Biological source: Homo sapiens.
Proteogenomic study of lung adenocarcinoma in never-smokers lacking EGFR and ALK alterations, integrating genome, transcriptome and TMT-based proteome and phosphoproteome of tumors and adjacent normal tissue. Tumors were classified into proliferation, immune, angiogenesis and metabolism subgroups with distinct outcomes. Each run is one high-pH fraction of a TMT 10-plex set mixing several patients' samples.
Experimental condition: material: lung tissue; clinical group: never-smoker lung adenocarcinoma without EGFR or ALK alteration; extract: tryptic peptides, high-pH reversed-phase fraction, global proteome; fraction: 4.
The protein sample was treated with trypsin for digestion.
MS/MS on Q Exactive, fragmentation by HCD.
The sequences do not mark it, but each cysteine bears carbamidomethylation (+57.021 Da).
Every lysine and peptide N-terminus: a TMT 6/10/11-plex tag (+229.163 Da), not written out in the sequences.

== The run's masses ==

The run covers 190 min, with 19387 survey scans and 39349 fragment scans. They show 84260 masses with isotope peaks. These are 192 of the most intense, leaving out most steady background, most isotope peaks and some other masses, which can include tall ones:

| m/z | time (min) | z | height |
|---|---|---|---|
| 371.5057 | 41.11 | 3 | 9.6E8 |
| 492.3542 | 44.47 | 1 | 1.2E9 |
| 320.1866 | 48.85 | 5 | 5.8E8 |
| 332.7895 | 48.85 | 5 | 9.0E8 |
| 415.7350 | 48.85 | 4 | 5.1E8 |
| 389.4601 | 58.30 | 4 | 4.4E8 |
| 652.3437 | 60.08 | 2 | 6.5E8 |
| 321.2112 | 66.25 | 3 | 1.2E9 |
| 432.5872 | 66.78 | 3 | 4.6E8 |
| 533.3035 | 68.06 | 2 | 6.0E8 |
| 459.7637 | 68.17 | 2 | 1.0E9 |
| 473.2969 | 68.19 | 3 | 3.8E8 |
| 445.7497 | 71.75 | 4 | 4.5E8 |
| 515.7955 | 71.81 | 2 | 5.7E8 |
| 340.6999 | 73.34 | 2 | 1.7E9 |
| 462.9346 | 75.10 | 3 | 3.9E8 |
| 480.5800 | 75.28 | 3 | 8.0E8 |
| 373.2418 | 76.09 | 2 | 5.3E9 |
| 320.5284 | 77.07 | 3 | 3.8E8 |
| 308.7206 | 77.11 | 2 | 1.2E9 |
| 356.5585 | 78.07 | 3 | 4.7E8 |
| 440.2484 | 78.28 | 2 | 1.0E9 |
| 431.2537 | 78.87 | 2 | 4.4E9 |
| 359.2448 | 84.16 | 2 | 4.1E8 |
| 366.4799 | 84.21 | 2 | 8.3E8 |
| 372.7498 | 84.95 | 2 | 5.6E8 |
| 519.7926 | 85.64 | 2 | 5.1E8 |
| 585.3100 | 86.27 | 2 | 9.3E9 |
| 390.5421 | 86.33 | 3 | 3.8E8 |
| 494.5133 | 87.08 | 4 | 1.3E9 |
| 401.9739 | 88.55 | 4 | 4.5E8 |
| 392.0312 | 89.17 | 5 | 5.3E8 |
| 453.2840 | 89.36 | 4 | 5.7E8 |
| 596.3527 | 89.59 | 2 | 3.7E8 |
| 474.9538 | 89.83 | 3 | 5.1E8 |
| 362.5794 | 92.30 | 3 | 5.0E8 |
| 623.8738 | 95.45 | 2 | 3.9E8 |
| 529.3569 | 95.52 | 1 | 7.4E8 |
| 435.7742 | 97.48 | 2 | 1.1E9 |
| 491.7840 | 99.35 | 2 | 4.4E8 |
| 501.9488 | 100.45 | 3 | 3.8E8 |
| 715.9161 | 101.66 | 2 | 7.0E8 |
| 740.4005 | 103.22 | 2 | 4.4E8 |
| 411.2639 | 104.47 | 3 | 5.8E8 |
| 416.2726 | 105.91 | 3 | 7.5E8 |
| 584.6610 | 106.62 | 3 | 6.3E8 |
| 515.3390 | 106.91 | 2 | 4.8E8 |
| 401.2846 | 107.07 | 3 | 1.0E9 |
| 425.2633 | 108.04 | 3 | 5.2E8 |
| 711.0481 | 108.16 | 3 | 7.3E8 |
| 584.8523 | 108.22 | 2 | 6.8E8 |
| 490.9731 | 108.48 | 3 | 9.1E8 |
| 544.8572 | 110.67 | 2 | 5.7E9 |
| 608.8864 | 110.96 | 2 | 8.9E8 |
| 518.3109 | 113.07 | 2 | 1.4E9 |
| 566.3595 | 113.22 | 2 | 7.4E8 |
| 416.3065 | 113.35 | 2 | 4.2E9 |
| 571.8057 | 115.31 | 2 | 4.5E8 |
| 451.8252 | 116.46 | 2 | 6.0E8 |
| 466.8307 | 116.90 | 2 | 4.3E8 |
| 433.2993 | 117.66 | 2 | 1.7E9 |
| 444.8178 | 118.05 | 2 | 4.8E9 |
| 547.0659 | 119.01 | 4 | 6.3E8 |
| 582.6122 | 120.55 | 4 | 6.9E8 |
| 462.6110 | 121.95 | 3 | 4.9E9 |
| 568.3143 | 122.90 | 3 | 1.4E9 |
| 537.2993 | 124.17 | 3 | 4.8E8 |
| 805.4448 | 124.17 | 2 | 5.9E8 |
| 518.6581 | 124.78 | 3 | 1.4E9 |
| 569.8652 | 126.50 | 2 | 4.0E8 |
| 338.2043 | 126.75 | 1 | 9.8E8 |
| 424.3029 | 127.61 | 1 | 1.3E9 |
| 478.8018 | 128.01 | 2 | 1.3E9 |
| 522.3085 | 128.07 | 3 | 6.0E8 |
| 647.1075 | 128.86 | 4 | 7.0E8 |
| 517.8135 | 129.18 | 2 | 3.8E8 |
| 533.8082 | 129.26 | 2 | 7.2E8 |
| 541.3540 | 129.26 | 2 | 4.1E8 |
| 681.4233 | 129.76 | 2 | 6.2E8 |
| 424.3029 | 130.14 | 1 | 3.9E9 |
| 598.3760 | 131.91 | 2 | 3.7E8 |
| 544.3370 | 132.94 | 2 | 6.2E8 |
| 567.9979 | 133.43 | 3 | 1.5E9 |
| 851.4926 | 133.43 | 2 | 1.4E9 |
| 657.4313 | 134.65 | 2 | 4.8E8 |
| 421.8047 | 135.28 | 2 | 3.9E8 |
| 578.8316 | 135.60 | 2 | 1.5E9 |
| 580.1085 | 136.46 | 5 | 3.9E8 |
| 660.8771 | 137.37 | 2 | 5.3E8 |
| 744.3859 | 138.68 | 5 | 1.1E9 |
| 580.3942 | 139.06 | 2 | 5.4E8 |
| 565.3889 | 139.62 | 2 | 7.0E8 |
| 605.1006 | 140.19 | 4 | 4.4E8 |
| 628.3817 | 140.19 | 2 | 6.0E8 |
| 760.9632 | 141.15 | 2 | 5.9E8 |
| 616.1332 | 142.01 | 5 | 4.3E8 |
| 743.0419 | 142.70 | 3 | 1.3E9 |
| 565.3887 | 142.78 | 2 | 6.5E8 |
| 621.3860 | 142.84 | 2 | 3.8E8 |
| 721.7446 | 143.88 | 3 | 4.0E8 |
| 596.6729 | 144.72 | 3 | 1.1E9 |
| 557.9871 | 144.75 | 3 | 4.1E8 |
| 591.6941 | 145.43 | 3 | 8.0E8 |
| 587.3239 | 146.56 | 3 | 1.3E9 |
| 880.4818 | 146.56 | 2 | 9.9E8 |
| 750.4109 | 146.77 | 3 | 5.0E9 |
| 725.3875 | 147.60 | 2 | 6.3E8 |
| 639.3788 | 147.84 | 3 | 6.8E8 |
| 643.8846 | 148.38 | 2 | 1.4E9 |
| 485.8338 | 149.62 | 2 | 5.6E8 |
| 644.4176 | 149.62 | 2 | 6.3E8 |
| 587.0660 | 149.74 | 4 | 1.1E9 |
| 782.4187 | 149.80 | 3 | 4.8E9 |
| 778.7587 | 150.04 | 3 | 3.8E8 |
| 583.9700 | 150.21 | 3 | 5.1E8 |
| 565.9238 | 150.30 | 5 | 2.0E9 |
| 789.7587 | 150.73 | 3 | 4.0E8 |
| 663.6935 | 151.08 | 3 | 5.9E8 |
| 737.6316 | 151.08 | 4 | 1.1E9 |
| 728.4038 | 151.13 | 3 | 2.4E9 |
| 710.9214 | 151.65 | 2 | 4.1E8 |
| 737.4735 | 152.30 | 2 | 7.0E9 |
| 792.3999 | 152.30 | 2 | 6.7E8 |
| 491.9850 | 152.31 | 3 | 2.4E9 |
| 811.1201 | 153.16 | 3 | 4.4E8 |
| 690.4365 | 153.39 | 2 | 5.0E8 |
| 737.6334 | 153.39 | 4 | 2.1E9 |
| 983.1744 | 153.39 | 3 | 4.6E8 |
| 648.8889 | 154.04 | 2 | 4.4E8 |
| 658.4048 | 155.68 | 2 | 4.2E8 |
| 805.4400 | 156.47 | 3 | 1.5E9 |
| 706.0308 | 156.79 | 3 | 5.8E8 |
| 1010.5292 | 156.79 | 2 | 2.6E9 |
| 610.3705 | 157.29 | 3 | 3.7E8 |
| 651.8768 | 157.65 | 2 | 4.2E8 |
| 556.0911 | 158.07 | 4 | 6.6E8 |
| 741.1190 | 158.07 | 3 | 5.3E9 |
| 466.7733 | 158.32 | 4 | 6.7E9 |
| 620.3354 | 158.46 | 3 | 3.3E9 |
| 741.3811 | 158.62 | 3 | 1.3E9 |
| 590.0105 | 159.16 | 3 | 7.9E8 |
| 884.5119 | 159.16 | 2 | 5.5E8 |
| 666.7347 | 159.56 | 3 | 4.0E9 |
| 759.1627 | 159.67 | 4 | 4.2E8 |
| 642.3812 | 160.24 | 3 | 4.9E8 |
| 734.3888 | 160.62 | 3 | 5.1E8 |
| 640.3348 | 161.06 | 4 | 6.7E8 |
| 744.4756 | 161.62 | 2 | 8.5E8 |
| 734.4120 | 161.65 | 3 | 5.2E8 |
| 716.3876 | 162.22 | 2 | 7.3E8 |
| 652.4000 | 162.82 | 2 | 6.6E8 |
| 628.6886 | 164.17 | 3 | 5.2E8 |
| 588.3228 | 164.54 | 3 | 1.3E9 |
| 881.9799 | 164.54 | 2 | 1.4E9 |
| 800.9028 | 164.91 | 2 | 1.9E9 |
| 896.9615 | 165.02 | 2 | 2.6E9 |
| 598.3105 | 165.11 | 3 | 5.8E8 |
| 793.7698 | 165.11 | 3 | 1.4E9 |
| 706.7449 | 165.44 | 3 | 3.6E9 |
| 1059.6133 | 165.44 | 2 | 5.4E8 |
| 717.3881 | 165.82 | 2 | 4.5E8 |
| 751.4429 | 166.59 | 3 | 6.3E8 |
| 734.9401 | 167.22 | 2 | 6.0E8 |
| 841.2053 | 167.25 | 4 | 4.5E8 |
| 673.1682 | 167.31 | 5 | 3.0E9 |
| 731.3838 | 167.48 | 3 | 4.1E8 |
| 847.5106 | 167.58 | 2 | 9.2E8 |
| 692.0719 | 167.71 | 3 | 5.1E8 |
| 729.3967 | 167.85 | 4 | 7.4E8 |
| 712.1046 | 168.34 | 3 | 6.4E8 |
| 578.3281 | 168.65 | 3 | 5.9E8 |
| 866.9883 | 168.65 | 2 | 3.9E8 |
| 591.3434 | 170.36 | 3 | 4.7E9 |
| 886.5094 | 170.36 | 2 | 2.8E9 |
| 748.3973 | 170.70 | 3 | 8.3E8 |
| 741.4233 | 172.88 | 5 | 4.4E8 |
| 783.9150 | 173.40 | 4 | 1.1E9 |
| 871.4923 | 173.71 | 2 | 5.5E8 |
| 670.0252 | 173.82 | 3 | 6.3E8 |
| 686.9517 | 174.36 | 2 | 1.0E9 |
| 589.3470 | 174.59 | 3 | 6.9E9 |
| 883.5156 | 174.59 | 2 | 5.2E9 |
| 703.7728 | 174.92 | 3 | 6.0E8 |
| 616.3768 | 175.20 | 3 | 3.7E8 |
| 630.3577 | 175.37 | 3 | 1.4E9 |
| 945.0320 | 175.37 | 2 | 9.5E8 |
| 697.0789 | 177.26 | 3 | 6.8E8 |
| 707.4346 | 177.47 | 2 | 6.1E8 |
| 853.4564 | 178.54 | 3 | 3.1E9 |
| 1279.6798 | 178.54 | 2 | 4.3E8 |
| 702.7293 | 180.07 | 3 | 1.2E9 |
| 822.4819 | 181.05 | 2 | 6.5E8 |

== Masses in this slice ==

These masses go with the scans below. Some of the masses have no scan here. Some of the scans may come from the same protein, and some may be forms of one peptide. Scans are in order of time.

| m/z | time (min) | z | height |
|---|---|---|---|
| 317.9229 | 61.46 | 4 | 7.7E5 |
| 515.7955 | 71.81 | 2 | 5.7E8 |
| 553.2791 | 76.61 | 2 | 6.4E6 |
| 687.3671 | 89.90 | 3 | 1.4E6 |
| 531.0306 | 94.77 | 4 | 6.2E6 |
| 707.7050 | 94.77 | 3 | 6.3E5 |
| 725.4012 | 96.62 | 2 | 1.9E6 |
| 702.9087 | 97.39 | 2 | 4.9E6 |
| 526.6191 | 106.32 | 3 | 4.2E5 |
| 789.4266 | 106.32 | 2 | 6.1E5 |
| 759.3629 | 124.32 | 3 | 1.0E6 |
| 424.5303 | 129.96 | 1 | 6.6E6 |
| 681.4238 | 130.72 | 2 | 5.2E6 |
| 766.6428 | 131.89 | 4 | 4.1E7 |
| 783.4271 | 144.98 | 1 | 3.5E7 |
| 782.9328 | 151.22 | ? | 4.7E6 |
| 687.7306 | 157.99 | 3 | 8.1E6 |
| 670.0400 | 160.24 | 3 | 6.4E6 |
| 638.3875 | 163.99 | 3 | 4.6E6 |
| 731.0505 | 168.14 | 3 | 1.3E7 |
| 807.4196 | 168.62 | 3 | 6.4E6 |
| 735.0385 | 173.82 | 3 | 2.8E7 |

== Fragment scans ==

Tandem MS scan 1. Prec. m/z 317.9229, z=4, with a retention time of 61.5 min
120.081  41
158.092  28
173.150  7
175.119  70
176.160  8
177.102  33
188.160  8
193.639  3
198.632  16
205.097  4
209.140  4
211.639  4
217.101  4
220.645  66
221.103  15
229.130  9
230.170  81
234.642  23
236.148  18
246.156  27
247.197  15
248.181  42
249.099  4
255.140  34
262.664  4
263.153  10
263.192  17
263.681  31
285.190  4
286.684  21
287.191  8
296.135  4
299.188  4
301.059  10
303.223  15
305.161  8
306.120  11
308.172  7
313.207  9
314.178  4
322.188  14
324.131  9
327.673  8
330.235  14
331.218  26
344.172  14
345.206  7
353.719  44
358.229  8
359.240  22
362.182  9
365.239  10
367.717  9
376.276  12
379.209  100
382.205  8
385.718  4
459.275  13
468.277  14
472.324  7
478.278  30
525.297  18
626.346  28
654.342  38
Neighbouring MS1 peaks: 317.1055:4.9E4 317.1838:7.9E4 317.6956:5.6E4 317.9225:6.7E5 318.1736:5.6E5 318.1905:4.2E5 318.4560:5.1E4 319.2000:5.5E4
Peptide: THGEHVGFR - 99%
Source protein: Protein O-glucosyltransferase 2 (POGLUT2, Q6UW63)
Matched peaks:
* 175.12 = y1
* 322.19 = y2
* 379.21 = y3
* 478.28 = y4
* 308.17 = y5++
* 331.22 = b1
* 468.28 = b2
* 234.64 = b2++
* 525.30 = b3
* 263.15 = b3++
* 654.34 = b4
* 327.67 = b4++
* 158.09 = y1-NH3
* 305.16 = y2-NH3
* 362.18 = y3-NH3
* 303.22 = a1
* 626.35 = a4
* 306.12 = int(HGE-H2O)
* 324.13 = int(HGE)
* 120.08 = imm. F
* 230.17 = cleaved tag

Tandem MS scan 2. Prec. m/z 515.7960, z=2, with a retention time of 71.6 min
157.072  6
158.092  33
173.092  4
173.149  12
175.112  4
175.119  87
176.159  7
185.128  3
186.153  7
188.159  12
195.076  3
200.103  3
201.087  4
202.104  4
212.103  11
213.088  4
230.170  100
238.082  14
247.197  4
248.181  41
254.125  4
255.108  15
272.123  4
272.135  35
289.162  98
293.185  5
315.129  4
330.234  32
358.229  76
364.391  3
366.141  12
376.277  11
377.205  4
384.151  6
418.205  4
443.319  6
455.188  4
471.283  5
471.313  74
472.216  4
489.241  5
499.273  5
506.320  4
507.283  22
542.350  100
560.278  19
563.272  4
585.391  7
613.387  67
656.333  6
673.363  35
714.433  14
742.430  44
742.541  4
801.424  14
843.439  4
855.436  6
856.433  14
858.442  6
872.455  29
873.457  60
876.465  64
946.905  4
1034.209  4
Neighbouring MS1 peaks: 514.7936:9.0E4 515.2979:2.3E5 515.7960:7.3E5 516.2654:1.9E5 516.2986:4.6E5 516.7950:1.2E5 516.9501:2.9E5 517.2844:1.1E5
Peptide: QLAAENR - 99%
Source protein: Myosin-9 (MYH9, P35579)
Matched peaks:
* 175.12 = y1
* 289.16 = y2
* 418.21 = y3
* 489.24 = y4
* 560.28 = y5
* 673.36 = y6
* 358.23 = b1
* 471.31 = b2
* 542.35 = b3
* 613.39 = b4
* 742.43 = b5
* 158.09 = y1-NH3
* 272.14 = y2-NH3
* 472.22 = y4-NH3
* 656.33 = y6-NH3
* 330.23 = a1
* 443.32 = a2
* 585.39 = a4
* 714.43 = a5
* 507.28 = precursor-NH3++
* 173.09 = int(AE-CO)
* 185.13 = int(LA)
* 201.09 = int(AE)
* 272.12 = int(AAE)
* 315.13 = int(AEN)
* 230.17 = cleaved tag

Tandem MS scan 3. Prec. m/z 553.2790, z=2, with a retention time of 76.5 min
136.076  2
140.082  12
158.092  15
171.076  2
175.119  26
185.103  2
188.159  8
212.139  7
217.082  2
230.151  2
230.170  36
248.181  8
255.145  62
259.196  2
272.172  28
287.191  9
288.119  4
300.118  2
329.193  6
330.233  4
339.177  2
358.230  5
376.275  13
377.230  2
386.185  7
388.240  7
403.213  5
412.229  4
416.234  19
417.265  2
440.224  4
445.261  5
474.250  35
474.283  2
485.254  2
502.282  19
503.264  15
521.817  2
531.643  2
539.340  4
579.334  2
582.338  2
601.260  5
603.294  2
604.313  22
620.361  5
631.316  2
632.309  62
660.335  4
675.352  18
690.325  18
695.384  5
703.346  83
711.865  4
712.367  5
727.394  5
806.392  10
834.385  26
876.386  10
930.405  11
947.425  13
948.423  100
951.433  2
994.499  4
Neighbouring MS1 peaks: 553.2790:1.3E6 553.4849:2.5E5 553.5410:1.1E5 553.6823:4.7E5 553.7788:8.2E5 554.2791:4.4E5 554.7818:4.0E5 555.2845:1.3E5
Peptide: GESEAMPR - 99%
Source protein: V-set and immunoglobulin domain-containing protein 1 (VSIG1, Q86XK7)
Matched peaks:
* 175.12 = y1
* 272.17 = y2
* 403.21 = y3
* 474.25 = y4
* 603.29 = y5
* 690.33 = y6
* 287.19 = b1
* 416.23 = b2
* 503.26 = b3
* 632.31 = b4
* 703.35 = b5
* 834.39 = b6
* 158.09 = y1-NH3
* 255.15 = y2-NH3
* 386.19 = y3-NH3
* 485.25 = b3-H2O
* 259.20 = a1
* 388.24 = a2
* 604.31 = a4
* 675.35 = a5
* 806.39 = a6
* 217.08 = int(ES)
* 288.12 = int(SEA)
* 230.17 = cleaved tag

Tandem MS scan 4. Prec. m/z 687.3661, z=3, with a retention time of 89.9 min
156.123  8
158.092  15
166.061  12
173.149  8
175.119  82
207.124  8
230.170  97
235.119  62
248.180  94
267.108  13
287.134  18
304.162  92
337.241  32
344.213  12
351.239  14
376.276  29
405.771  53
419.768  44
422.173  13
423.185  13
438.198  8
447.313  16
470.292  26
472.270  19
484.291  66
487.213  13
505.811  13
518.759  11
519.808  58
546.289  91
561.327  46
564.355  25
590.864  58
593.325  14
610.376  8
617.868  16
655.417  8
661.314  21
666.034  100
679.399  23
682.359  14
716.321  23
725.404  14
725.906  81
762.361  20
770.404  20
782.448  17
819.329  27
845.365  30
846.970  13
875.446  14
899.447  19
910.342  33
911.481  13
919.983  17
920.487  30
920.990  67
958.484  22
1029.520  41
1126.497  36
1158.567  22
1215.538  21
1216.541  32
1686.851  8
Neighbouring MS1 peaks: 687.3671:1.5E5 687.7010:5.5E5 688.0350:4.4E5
Peptide: NKHEAM[Oxidation]ITDLEER - 99%
Source protein: Myosin-9 (MYH9, P35579)
Matched peaks:
* 175.12 = y1
* 304.16 = y2
* 546.29 = y4
* 661.31 = y5
* 762.36 = y6
* 875.45 = y7
* 344.21 = b1
* 351.24 = b2++
* 419.77 = b3++
* 484.29 = b4++
* 519.81 = b5++
* 593.33 = b6++
* 158.09 = y1-NH3
* 287.13 = y2-NH3
* 958.48 = y8-CH4SO
* 1029.52 = y9-CH4SO
* 1158.57 = y10-CH4SO
* 666.03 = precursor-CH4SO+++
* 230.17 = cleaved tag

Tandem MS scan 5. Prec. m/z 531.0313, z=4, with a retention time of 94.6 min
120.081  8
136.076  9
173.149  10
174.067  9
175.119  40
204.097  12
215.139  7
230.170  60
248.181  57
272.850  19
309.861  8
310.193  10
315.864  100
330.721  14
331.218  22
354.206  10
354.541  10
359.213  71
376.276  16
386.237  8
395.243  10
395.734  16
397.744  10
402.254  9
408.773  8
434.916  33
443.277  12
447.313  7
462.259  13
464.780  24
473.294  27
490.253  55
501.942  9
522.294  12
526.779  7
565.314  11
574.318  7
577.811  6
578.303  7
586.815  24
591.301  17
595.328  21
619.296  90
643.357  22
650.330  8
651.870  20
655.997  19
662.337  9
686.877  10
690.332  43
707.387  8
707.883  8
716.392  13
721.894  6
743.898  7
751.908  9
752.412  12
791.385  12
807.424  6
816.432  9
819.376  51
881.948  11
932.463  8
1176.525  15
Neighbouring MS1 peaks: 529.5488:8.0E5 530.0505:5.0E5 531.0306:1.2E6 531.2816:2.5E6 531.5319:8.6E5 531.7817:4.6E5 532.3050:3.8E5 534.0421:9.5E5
Peptide: EMEAELEDERKQR - 99%
Source protein: Myosin-9 (MYH9, P35579)
Matched peaks:
* 175.12 = y1
* 330.72 = y3++
* 408.77 = y4++
* 272.85 = y4+++
* 473.29 = y5++
* 315.86 = y5+++
* 354.21 = y6+++
* 595.33 = y7++
* 651.87 = y8++
* 434.92 = y8+++
* 716.39 = y9++
* 751.91 = y10++
* 816.43 = y11++
* 881.95 = y12++
* 359.21 = b1
* 490.25 = b2
* 619.30 = b3
* 690.33 = b4
* 819.38 = b5
* 932.46 = b6
* 1176.53 = b8
* 464.78 = y5-NH3++
* 522.29 = y6-NH3++
* 586.82 = y7-NH3++
* 643.36 = y8-NH3++
* 707.39 = y9-H2O++
* 707.88 = y9-NH3++
* 807.42 = y11-H2O++
* 331.22 = a1
* 462.26 = a2
* 591.30 = a3
* 662.34 = a4
* 791.39 = a5
* 526.78 = precursor-NH3++++
* 230.17 = cleaved tag
* 354.54 = y6+++ iso1
* 752.41 = y10++ iso1

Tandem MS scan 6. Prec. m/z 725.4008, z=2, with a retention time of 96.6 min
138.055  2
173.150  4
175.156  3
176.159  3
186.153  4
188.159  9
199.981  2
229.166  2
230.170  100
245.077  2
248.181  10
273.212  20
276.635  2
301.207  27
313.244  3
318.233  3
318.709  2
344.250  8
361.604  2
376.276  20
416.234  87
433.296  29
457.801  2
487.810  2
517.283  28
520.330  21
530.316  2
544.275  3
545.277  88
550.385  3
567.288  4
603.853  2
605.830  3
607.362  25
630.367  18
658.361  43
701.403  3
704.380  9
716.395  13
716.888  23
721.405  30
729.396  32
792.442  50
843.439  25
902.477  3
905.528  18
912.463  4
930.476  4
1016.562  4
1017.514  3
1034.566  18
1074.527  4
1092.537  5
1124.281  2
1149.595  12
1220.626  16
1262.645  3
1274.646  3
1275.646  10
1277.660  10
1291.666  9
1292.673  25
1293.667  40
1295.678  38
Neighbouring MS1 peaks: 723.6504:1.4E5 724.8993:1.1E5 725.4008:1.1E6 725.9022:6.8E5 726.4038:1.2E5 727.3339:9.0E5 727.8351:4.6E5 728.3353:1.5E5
Peptide: ADEIANSSGK - 99%
Source protein: Myosin-9 (MYH9, P35579)
Matched peaks:
* 376.28 = y1
* 433.30 = y2
* 520.33 = y3
* 607.36 = y4
* 721.41 = y5
* 792.44 = y6
* 905.53 = y7
* 1034.57 = y8
* 1149.60 = y9
* 301.21 = b1
* 416.23 = b2
* 545.28 = b3
* 658.36 = b4
* 729.40 = b5
* 843.44 = b6
* 930.48 = b7
* 1017.51 = b8
* 1074.53 = b9
* 704.38 = y5-NH3
* 1016.56 = y8-H2O
* 912.46 = b7-H2O
* 273.21 = a1
* 517.28 = a3
* 630.37 = a4
* 701.40 = a5
* 902.48 = a7
* 716.40 = precursor-H2O++
* 716.89 = precursor-NH3++
* 245.08 = int(DE)
* 230.17 = cleaved tag

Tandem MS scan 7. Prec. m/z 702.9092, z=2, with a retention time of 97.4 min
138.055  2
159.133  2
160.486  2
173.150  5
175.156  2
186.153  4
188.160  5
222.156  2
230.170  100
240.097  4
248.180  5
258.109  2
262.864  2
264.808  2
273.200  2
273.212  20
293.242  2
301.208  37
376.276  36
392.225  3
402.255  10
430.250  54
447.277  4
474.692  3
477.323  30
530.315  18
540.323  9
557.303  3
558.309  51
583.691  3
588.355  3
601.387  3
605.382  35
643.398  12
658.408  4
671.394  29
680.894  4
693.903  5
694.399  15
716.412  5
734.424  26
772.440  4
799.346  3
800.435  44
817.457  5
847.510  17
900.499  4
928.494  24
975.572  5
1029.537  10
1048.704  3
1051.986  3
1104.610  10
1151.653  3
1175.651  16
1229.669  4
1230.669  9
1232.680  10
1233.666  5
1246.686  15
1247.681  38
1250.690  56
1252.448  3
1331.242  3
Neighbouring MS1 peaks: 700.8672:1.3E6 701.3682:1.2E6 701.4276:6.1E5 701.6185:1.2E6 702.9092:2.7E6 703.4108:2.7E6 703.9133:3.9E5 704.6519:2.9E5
Peptide: AEQLEQTK - 99%
Source protein: Myosin-9 (MYH9, P35579)
Matched peaks:
* 376.28 = y1
* 477.32 = y2
* 605.38 = y3
* 734.42 = y4
* 847.51 = y5
* 975.57 = y6
* 1104.61 = y7
* 301.21 = b1
* 430.25 = b2
* 558.31 = b3
* 671.39 = b4
* 800.44 = b5
* 928.49 = b6
* 1029.54 = b7
* 588.36 = y3-NH3
* 716.41 = y4-H2O
* 273.21 = a1
* 402.26 = a2
* 530.32 = a3
* 643.40 = a4
* 772.44 = a5
* 900.50 = a6
* 693.90 = precursor-H2O++
* 694.40 = precursor-NH3++
* 240.10 = int(EQ-H2O)
* 258.11 = int(EQ)
* 230.17 = cleaved tag

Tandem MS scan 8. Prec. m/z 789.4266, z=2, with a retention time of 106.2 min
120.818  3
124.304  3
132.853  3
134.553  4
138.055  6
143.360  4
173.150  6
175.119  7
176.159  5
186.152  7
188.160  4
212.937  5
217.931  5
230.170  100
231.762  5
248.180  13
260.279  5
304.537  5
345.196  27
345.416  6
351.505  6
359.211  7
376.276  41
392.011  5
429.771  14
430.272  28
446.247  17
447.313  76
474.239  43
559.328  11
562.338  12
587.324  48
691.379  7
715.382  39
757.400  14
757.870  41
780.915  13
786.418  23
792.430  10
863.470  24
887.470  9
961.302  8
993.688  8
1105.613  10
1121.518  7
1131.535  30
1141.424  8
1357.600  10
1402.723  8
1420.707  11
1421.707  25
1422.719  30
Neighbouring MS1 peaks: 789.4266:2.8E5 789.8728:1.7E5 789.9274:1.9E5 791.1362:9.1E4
Peptide: DELQATEDAK - 99%
Source protein: Myosin-9 (MYH9, P35579) (or a close relative)
Matched peaks:
* 376.28 = y1
* 447.31 = y2
* 562.34 = y3
* 691.38 = y4
* 792.43 = y5
* 863.47 = y6
* 345.20 = b1
* 474.24 = b2
* 587.32 = b3
* 715.38 = b4
* 786.42 = b5
* 887.47 = b6
* 1131.54 = b8
* 446.25 = a2
* 559.33 = a3
* 780.92 = precursor-NH3++
* 230.17 = cleaved tag

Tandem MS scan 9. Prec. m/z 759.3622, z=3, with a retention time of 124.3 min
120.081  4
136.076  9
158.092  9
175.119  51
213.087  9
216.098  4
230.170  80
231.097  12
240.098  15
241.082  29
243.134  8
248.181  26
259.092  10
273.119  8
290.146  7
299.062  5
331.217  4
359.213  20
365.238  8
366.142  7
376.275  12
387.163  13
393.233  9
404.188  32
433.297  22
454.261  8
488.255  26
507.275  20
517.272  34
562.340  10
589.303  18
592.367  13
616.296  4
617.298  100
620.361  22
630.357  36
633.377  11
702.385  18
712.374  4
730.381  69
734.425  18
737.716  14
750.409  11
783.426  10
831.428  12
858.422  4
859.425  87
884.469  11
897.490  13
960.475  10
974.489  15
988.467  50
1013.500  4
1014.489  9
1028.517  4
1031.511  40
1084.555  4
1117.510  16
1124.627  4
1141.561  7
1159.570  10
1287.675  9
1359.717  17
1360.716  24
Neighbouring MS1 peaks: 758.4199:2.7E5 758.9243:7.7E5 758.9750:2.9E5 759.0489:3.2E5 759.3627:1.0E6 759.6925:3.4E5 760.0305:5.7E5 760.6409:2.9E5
Peptide: EEELEEEQGNTELINDR - 99%
Source protein: Myosin-9 (MYH9, P35579)
Matched peaks:
* 175.12 = y1
* 290.15 = y2
* 404.19 = y3
* 517.27 = y4
* 630.36 = y5
* 974.49 = y8
* 1031.51 = y9
* 1159.57 = y10
* 359.21 = b1
* 488.26 = b2
* 617.30 = b3
* 730.38 = b4
* 859.43 = b5
* 988.47 = b6
* 1117.51 = b7
* 158.09 = y1-NH3
* 273.12 = y2-NH3
* 387.16 = y3-NH3
* 1013.50 = y9-H2O
* 1014.49 = y9-NH3
* 1141.56 = y10-H2O
* 712.37 = b4-H2O
* 331.22 = a1
* 589.30 = a3
* 702.39 = a4
* 831.43 = a5
* 960.48 = a6
* 213.09 = int(TE-H2O)
* 216.10 = int(NT)
* 231.10 = int(TE)
* 241.08 = int(EE-H2O)
* 243.13 = int(EL)
* 259.09 = int(EE)
* 230.17 = cleaved tag

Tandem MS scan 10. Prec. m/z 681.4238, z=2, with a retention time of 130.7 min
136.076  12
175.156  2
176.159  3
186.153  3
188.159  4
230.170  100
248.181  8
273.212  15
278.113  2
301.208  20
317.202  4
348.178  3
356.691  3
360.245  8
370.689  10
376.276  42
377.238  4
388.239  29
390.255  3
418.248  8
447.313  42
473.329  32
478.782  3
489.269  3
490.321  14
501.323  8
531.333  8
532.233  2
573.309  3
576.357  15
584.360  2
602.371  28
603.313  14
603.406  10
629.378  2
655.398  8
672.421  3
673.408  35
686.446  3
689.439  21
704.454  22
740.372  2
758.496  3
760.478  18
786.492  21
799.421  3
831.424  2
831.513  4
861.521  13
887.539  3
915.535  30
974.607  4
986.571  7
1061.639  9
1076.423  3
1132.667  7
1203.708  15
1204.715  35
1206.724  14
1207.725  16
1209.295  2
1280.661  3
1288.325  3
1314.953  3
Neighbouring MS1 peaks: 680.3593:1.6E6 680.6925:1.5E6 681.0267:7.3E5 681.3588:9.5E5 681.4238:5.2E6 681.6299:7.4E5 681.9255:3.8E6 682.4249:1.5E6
Peptide: ASITALEAK - 99%
Source protein: Myosin-9 (MYH9, P35579)
Matched peaks:
* 376.28 = y1
* 447.31 = y2
* 576.36 = y3
* 689.44 = y4
* 760.48 = y5
* 861.52 = y6
* 974.61 = y7
* 1061.64 = y8
* 301.21 = b1
* 388.24 = b2
* 501.32 = b3
* 602.37 = b4
* 673.41 = b5
* 786.49 = b6
* 915.54 = b7
* 986.57 = b8
* 584.36 = b4-H2O
* 655.40 = b5-H2O
* 273.21 = a1
* 360.25 = a2
* 473.33 = a3
* 758.50 = a6
* 887.54 = a7
* 672.42 = precursor-H2O++
* 230.17 = cleaved tag

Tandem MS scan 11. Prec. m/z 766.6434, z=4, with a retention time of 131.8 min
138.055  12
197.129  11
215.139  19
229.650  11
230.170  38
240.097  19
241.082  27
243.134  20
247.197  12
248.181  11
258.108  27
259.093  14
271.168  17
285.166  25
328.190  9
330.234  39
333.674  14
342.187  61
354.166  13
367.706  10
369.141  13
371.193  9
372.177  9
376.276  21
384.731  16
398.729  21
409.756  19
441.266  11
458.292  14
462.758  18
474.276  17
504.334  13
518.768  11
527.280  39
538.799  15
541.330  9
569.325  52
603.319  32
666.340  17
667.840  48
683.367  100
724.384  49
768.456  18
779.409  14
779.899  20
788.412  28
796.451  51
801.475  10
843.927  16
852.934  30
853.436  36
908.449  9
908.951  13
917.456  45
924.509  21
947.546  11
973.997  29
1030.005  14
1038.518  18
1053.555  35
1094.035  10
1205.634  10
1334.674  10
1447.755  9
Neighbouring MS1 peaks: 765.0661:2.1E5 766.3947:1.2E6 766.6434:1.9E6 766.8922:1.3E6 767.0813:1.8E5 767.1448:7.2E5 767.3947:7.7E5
Peptide: M[Oxidation]QQNIQELEEQLEEEESARQK - 90%
Source protein: Myosin-9 (MYH9, P35579)
Matched peaks:
* 376.28 = y1
* 504.33 = y2
* 409.76 = y5++
* 947.55 = y6
* 474.28 = y6++
* 538.80 = y7++
* 1205.63 = y8
* 603.32 = y8++
* 1334.67 = y9
* 667.84 = y9++
* 1447.76 = y10
* 724.38 = y10++
* 788.41 = y11++
* 852.93 = y12++
* 917.46 = y13++
* 974.00 = y14++
* 1038.52 = y15++
* 801.48 = y5-NH3
* 779.41 = y11-H2O++
* 779.90 = y11-NH3++
* 843.93 = y12-H2O++
* 908.45 = y13-H2O++
* 1030.01 = y15-NH3++
* 1094.04 = y16-NH3++
* 441.27 = b2-CH4SO
* 569.33 = b3-CH4SO
* 683.37 = b4-CH4SO
* 796.45 = b5-CH4SO
* 924.51 = b6-CH4SO
* 1053.56 = b7-CH4SO
* 354.17 = int(ELE-H2O)
* 371.19 = int(IQE)
* 372.18 = int(ELE)
* 230.17 = cleaved tag
* 853.44 = y12++ iso1
* 908.95 = y13-H2O++ iso1

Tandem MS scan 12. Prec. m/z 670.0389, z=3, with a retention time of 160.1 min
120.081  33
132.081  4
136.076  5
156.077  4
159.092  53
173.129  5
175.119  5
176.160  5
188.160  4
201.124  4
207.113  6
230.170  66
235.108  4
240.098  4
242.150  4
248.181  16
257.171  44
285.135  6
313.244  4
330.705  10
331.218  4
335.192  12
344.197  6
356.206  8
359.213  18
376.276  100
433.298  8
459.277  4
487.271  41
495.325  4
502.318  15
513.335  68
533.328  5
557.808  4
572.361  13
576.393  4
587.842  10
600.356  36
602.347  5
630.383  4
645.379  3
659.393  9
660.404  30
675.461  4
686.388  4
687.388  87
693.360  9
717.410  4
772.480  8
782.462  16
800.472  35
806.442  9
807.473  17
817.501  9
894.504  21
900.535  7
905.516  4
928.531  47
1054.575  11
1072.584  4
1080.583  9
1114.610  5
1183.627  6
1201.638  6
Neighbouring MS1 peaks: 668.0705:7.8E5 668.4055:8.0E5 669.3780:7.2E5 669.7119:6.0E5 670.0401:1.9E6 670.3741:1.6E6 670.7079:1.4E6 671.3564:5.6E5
Peptide: EQLSIQWSFFHK - 99%
Source protein: V-set and immunoglobulin domain-containing protein 1 (VSIG1, Q86XK7)
Matched peaks:
* 376.28 = y1
* 513.34 = y2
* 257.17 = y2++
* 660.40 = y3
* 330.71 = y3++
* 807.47 = y4
* 894.50 = y5
* 1080.58 = y6
* 359.21 = b1
* 487.27 = b2
* 600.36 = b3
* 687.39 = b4
* 800.47 = b5
* 928.53 = b6
* 1114.61 = b7
* 1201.64 = b8
* 495.33 = y2-H2O
* 782.46 = b5-H2O
* 1183.63 = b8-H2O
* 331.22 = a1
* 459.28 = a2
* 572.36 = a3
* 659.39 = a4
* 772.48 = a5
* 900.54 = a6
* 173.13 = int(LS-CO)
* 201.12 = int(LS)
* 207.11 = int(SF-CO)
* 235.11 = int(SF)
* 242.15 = int(QL)
* 285.14 = int(FH)
* 120.08 = imm. F
* 159.09 = imm. W
* 230.17 = cleaved tag

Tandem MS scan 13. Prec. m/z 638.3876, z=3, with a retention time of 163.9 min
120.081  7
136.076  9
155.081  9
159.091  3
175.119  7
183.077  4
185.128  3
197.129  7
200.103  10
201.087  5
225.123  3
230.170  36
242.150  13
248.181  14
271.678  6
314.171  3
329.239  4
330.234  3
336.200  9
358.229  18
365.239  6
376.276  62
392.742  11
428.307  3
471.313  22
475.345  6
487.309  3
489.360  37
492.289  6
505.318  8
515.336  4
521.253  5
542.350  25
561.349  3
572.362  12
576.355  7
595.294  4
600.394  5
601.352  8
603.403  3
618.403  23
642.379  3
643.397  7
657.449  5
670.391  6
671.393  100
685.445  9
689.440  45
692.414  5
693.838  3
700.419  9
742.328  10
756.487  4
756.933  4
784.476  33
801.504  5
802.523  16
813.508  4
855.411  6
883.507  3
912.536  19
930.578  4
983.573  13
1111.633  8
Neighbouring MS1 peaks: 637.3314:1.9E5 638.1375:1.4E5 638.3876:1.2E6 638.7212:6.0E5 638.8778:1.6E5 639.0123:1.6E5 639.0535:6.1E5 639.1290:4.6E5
Peptide: QIAELQAQIAELK - 99%
Source protein: Myosin-9 (MYH9, P35579)
Matched peaks:
* 376.28 = y1
* 489.36 = y2
* 618.40 = y3
* 689.44 = y4
* 802.52 = y5
* 930.58 = y6
* 358.23 = b1
* 471.31 = b2
* 542.35 = b3
* 671.39 = b4
* 784.48 = b5
* 912.54 = b6
* 983.57 = b7
* 1111.63 = b8
* 600.39 = y3-H2O
* 330.23 = a1
* 643.40 = a4
* 756.49 = a5
* 183.08 = int(AE-H2O)
* 185.13 = int(IA)
* 200.10 = int(QA)
* 201.09 = int(AE)
* 242.15 = int(LQ)
* 314.17 = int(IAE)
* 230.17 = cleaved tag

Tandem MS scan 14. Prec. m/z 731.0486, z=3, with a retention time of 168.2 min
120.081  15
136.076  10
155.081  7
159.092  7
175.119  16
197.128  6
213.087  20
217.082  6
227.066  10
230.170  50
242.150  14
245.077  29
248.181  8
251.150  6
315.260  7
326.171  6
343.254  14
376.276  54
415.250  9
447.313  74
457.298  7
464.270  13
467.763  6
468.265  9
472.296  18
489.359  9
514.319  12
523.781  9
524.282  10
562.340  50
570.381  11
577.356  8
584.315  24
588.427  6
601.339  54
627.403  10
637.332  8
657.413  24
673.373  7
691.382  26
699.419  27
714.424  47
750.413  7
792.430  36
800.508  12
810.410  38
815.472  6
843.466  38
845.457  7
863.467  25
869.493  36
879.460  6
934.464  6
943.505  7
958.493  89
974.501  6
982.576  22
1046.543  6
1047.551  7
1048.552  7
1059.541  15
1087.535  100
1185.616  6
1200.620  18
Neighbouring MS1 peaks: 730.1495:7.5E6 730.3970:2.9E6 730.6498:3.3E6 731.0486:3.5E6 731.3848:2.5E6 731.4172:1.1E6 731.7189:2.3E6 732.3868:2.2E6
Against scan 8, the neutral mass is about 613.29 Da heavier. The peaks in common include that scan's y1, y2, y3, y4, y5 and y6. Moved by the same mass: that scan's b1 to 958.49 (b6 here), b2 to 1087.54 (b7 here), b3 to 1200.62 (b8 here).
Peptide: LEELEDELQATEDAK - 99%
Source protein: Myosin-9 (MYH9, P35579) (or a close relative)
Matched peaks:
* 376.28 = y1
* 447.31 = y2
* 562.34 = y3
* 691.38 = y4
* 792.43 = y5
* 863.47 = y6
* 343.25 = b1
* 472.30 = b2
* 601.34 = b3
* 714.42 = b4
* 843.47 = b5
* 958.49 = b6
* 1087.54 = b7
* 1200.62 = b8
* 673.37 = y4-H2O
* 845.46 = y6-H2O
* 974.50 = y7-NH3
* 315.26 = a1
* 815.47 = a5
* 1059.54 = a7
* 217.08 = int(ED-CO)
* 227.07 = int(ED-H2O)
* 242.15 = int(LQ)
* 245.08 = int(ED)
* 230.17 = cleaved tag

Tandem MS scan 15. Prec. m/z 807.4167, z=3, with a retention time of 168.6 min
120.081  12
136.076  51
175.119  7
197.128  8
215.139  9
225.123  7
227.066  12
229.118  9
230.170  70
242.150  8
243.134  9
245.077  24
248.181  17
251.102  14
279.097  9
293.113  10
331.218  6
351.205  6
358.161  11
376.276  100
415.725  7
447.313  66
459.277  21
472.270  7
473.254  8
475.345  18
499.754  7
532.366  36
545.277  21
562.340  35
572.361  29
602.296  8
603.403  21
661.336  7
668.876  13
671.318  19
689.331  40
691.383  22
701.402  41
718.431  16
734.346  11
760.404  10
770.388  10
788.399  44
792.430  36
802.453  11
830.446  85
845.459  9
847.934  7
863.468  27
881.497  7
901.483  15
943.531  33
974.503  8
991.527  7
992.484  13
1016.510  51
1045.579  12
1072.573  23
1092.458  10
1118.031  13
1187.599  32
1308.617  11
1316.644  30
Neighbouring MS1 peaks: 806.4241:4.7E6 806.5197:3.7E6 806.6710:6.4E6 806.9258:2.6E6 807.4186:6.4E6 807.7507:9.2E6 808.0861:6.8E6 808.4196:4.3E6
Against scan 14, the neutral mass is about 229.10 Da heavier. The peaks in common include that scan's y1, y2, y3, y4, y5 and y6. Moved by the same mass: that scan's b1 to 572.36 (b3 here), b2 to 701.40 (b4 here), b3 to 830.45 (b5 here), b4 to 943.53 (b6 here), b5 to 1072.57 (b7 here).
Peptide: TQLEELEDELQATEDAK - 99%
Source protein: Myosin-9 (MYH9, P35579) (or a close relative)
Matched peaks:
* 376.28 = y1
* 447.31 = y2
* 562.34 = y3
* 691.38 = y4
* 792.43 = y5
* 863.47 = y6
* 991.53 = y7
* 331.22 = b1
* 459.28 = b2
* 572.36 = b3
* 701.40 = b4
* 830.45 = b5
* 943.53 = b6
* 1072.57 = b7
* 1187.60 = b8
* 1316.64 = b9
* 845.46 = y6-H2O
* 974.50 = y7-NH3
* 802.45 = a5
* 215.14 = int(LE-CO)
* 225.12 = int(LE-H2O)
* 227.07 = int(ED-H2O)
* 242.15 = int(QL)
* 243.13 = int(LE)
* 245.08 = int(ED)
* 358.16 = int(LED)
* 230.17 = cleaved tag
Looks chimeric with: AEDGSVIDYELIDQDARDLYDAGVK [z=4] - y2 475.35, y3 532.37, b3 545.28, b4 602.30, y4 603.40, b5 689.33, y5 718.43, b6 788.40, y6 881.50, b7 901.48, b8 1016.51, b10 1308.62

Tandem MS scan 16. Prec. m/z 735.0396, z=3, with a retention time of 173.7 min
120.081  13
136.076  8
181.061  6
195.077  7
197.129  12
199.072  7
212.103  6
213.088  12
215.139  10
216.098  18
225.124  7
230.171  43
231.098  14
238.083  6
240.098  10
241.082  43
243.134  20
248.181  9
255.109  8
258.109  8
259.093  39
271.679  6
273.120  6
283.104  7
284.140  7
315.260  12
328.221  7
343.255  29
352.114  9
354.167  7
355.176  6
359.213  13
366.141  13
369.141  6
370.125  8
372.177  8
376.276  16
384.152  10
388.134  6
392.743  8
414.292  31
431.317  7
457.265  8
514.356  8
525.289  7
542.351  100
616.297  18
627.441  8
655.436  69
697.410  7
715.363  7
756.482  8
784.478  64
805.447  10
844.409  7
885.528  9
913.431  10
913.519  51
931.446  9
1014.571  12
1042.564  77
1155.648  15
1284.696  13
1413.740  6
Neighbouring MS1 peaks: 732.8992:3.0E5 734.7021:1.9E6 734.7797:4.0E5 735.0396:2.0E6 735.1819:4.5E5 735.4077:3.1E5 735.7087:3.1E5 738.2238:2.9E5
Peptide: IAQLEEELEEEQGNTEL - 90%
Source protein: Myosin-9 (MYH9, P35579)
Matched peaks:
* 343.26 = b1
* 414.29 = b2
* 542.35 = b3
* 655.44 = b4
* 784.48 = b5
* 913.52 = b6
* 1042.56 = b7
* 1155.65 = b8
* 1284.70 = b9
* 1413.74 = b10
* 243.13 = y2-H2O
* 315.26 = a1
* 514.36 = a3
* 627.44 = a4
* 756.48 = a5
* 885.53 = a6
* 1014.57 = a7
* 213.09 = int(TE-H2O)
* 216.10 = int(NT)
* 231.10 = int(TE)
* 240.10 = int(EQ-H2O)
* 241.08 = int(EE-H2O)
* 255.11 = int(GNT-H2O)
* 258.11 = int(EQ)
* 259.09 = int(EE)
* 273.12 = int(GNT)
* 354.17 = int(LEE-H2O)
* 370.13 = int(EEE-H2O)
* 372.18 = int(LEE)
* 388.13 = int(EEE)
* 230.17 = cleaved tag

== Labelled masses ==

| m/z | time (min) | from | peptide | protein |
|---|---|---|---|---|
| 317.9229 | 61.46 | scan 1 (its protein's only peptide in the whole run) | THGEHVGFR | POGLUT2 (rests on one peptide) |
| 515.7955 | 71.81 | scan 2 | QLAAENR | MYH9 |
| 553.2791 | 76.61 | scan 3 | GESEAMPR | VSIG1 |
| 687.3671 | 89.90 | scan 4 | NKHEAM[Oxidation]ITDLEER | MYH9 |
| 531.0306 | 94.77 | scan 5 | EMEAELEDERKQR | MYH9 |
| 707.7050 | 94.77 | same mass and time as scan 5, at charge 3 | EMEAELEDERKQR | MYH9 |
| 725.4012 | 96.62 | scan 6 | ADEIANSSGK | MYH9 |
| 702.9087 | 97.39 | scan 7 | AEQLEQTK | MYH9 |
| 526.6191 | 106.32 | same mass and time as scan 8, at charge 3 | DELQATEDAK | MYH9 (or a close relative) |
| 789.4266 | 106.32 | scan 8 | DELQATEDAK | MYH9 (or a close relative) |
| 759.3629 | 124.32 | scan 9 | EEELEEEQGNTELINDR | MYH9 |
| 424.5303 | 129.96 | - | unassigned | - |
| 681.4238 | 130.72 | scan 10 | ASITALEAK | MYH9 |
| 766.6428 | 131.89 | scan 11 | M[Oxidation]QQNIQELEEQLEEEESARQK | MYH9 |
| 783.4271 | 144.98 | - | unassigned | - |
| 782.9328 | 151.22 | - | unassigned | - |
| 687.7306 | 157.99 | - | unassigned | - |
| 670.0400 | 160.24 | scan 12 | EQLSIQWSFFHK | VSIG1 |
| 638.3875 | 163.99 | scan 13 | QIAELQAQIAELK | MYH9 |
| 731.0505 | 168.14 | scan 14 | LEELEDELQATEDAK | MYH9 (or a close relative) |
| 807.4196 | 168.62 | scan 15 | TQLEELEDELQATEDAK | MYH9 (or a close relative) |
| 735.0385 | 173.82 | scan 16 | IAQLEEELEEEQGNTEL | MYH9 |

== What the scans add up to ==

- Scans 2, 4, 5, 6, 7, 8, 9, 10, 11, 13, 14, 15 and 16: 13 peptides of Myosin-9 (MYH9, P35579). These scans cover residues 861-867, 941-961, 1023-1035, 1063-1075, 1202-1209, 1539-1555, 1593-1605, 1707-1716, 1731-1751 and 1807-1815 of its 1960 residues. 3 of the peptides could also come from a close relative.
- Scans 3 and 12: 2 peptides of V-set and immunoglobulin domain-containing protein 1 (VSIG1, Q86XK7). These scans cover residues 53-64 and 286-293 of its 387 residues.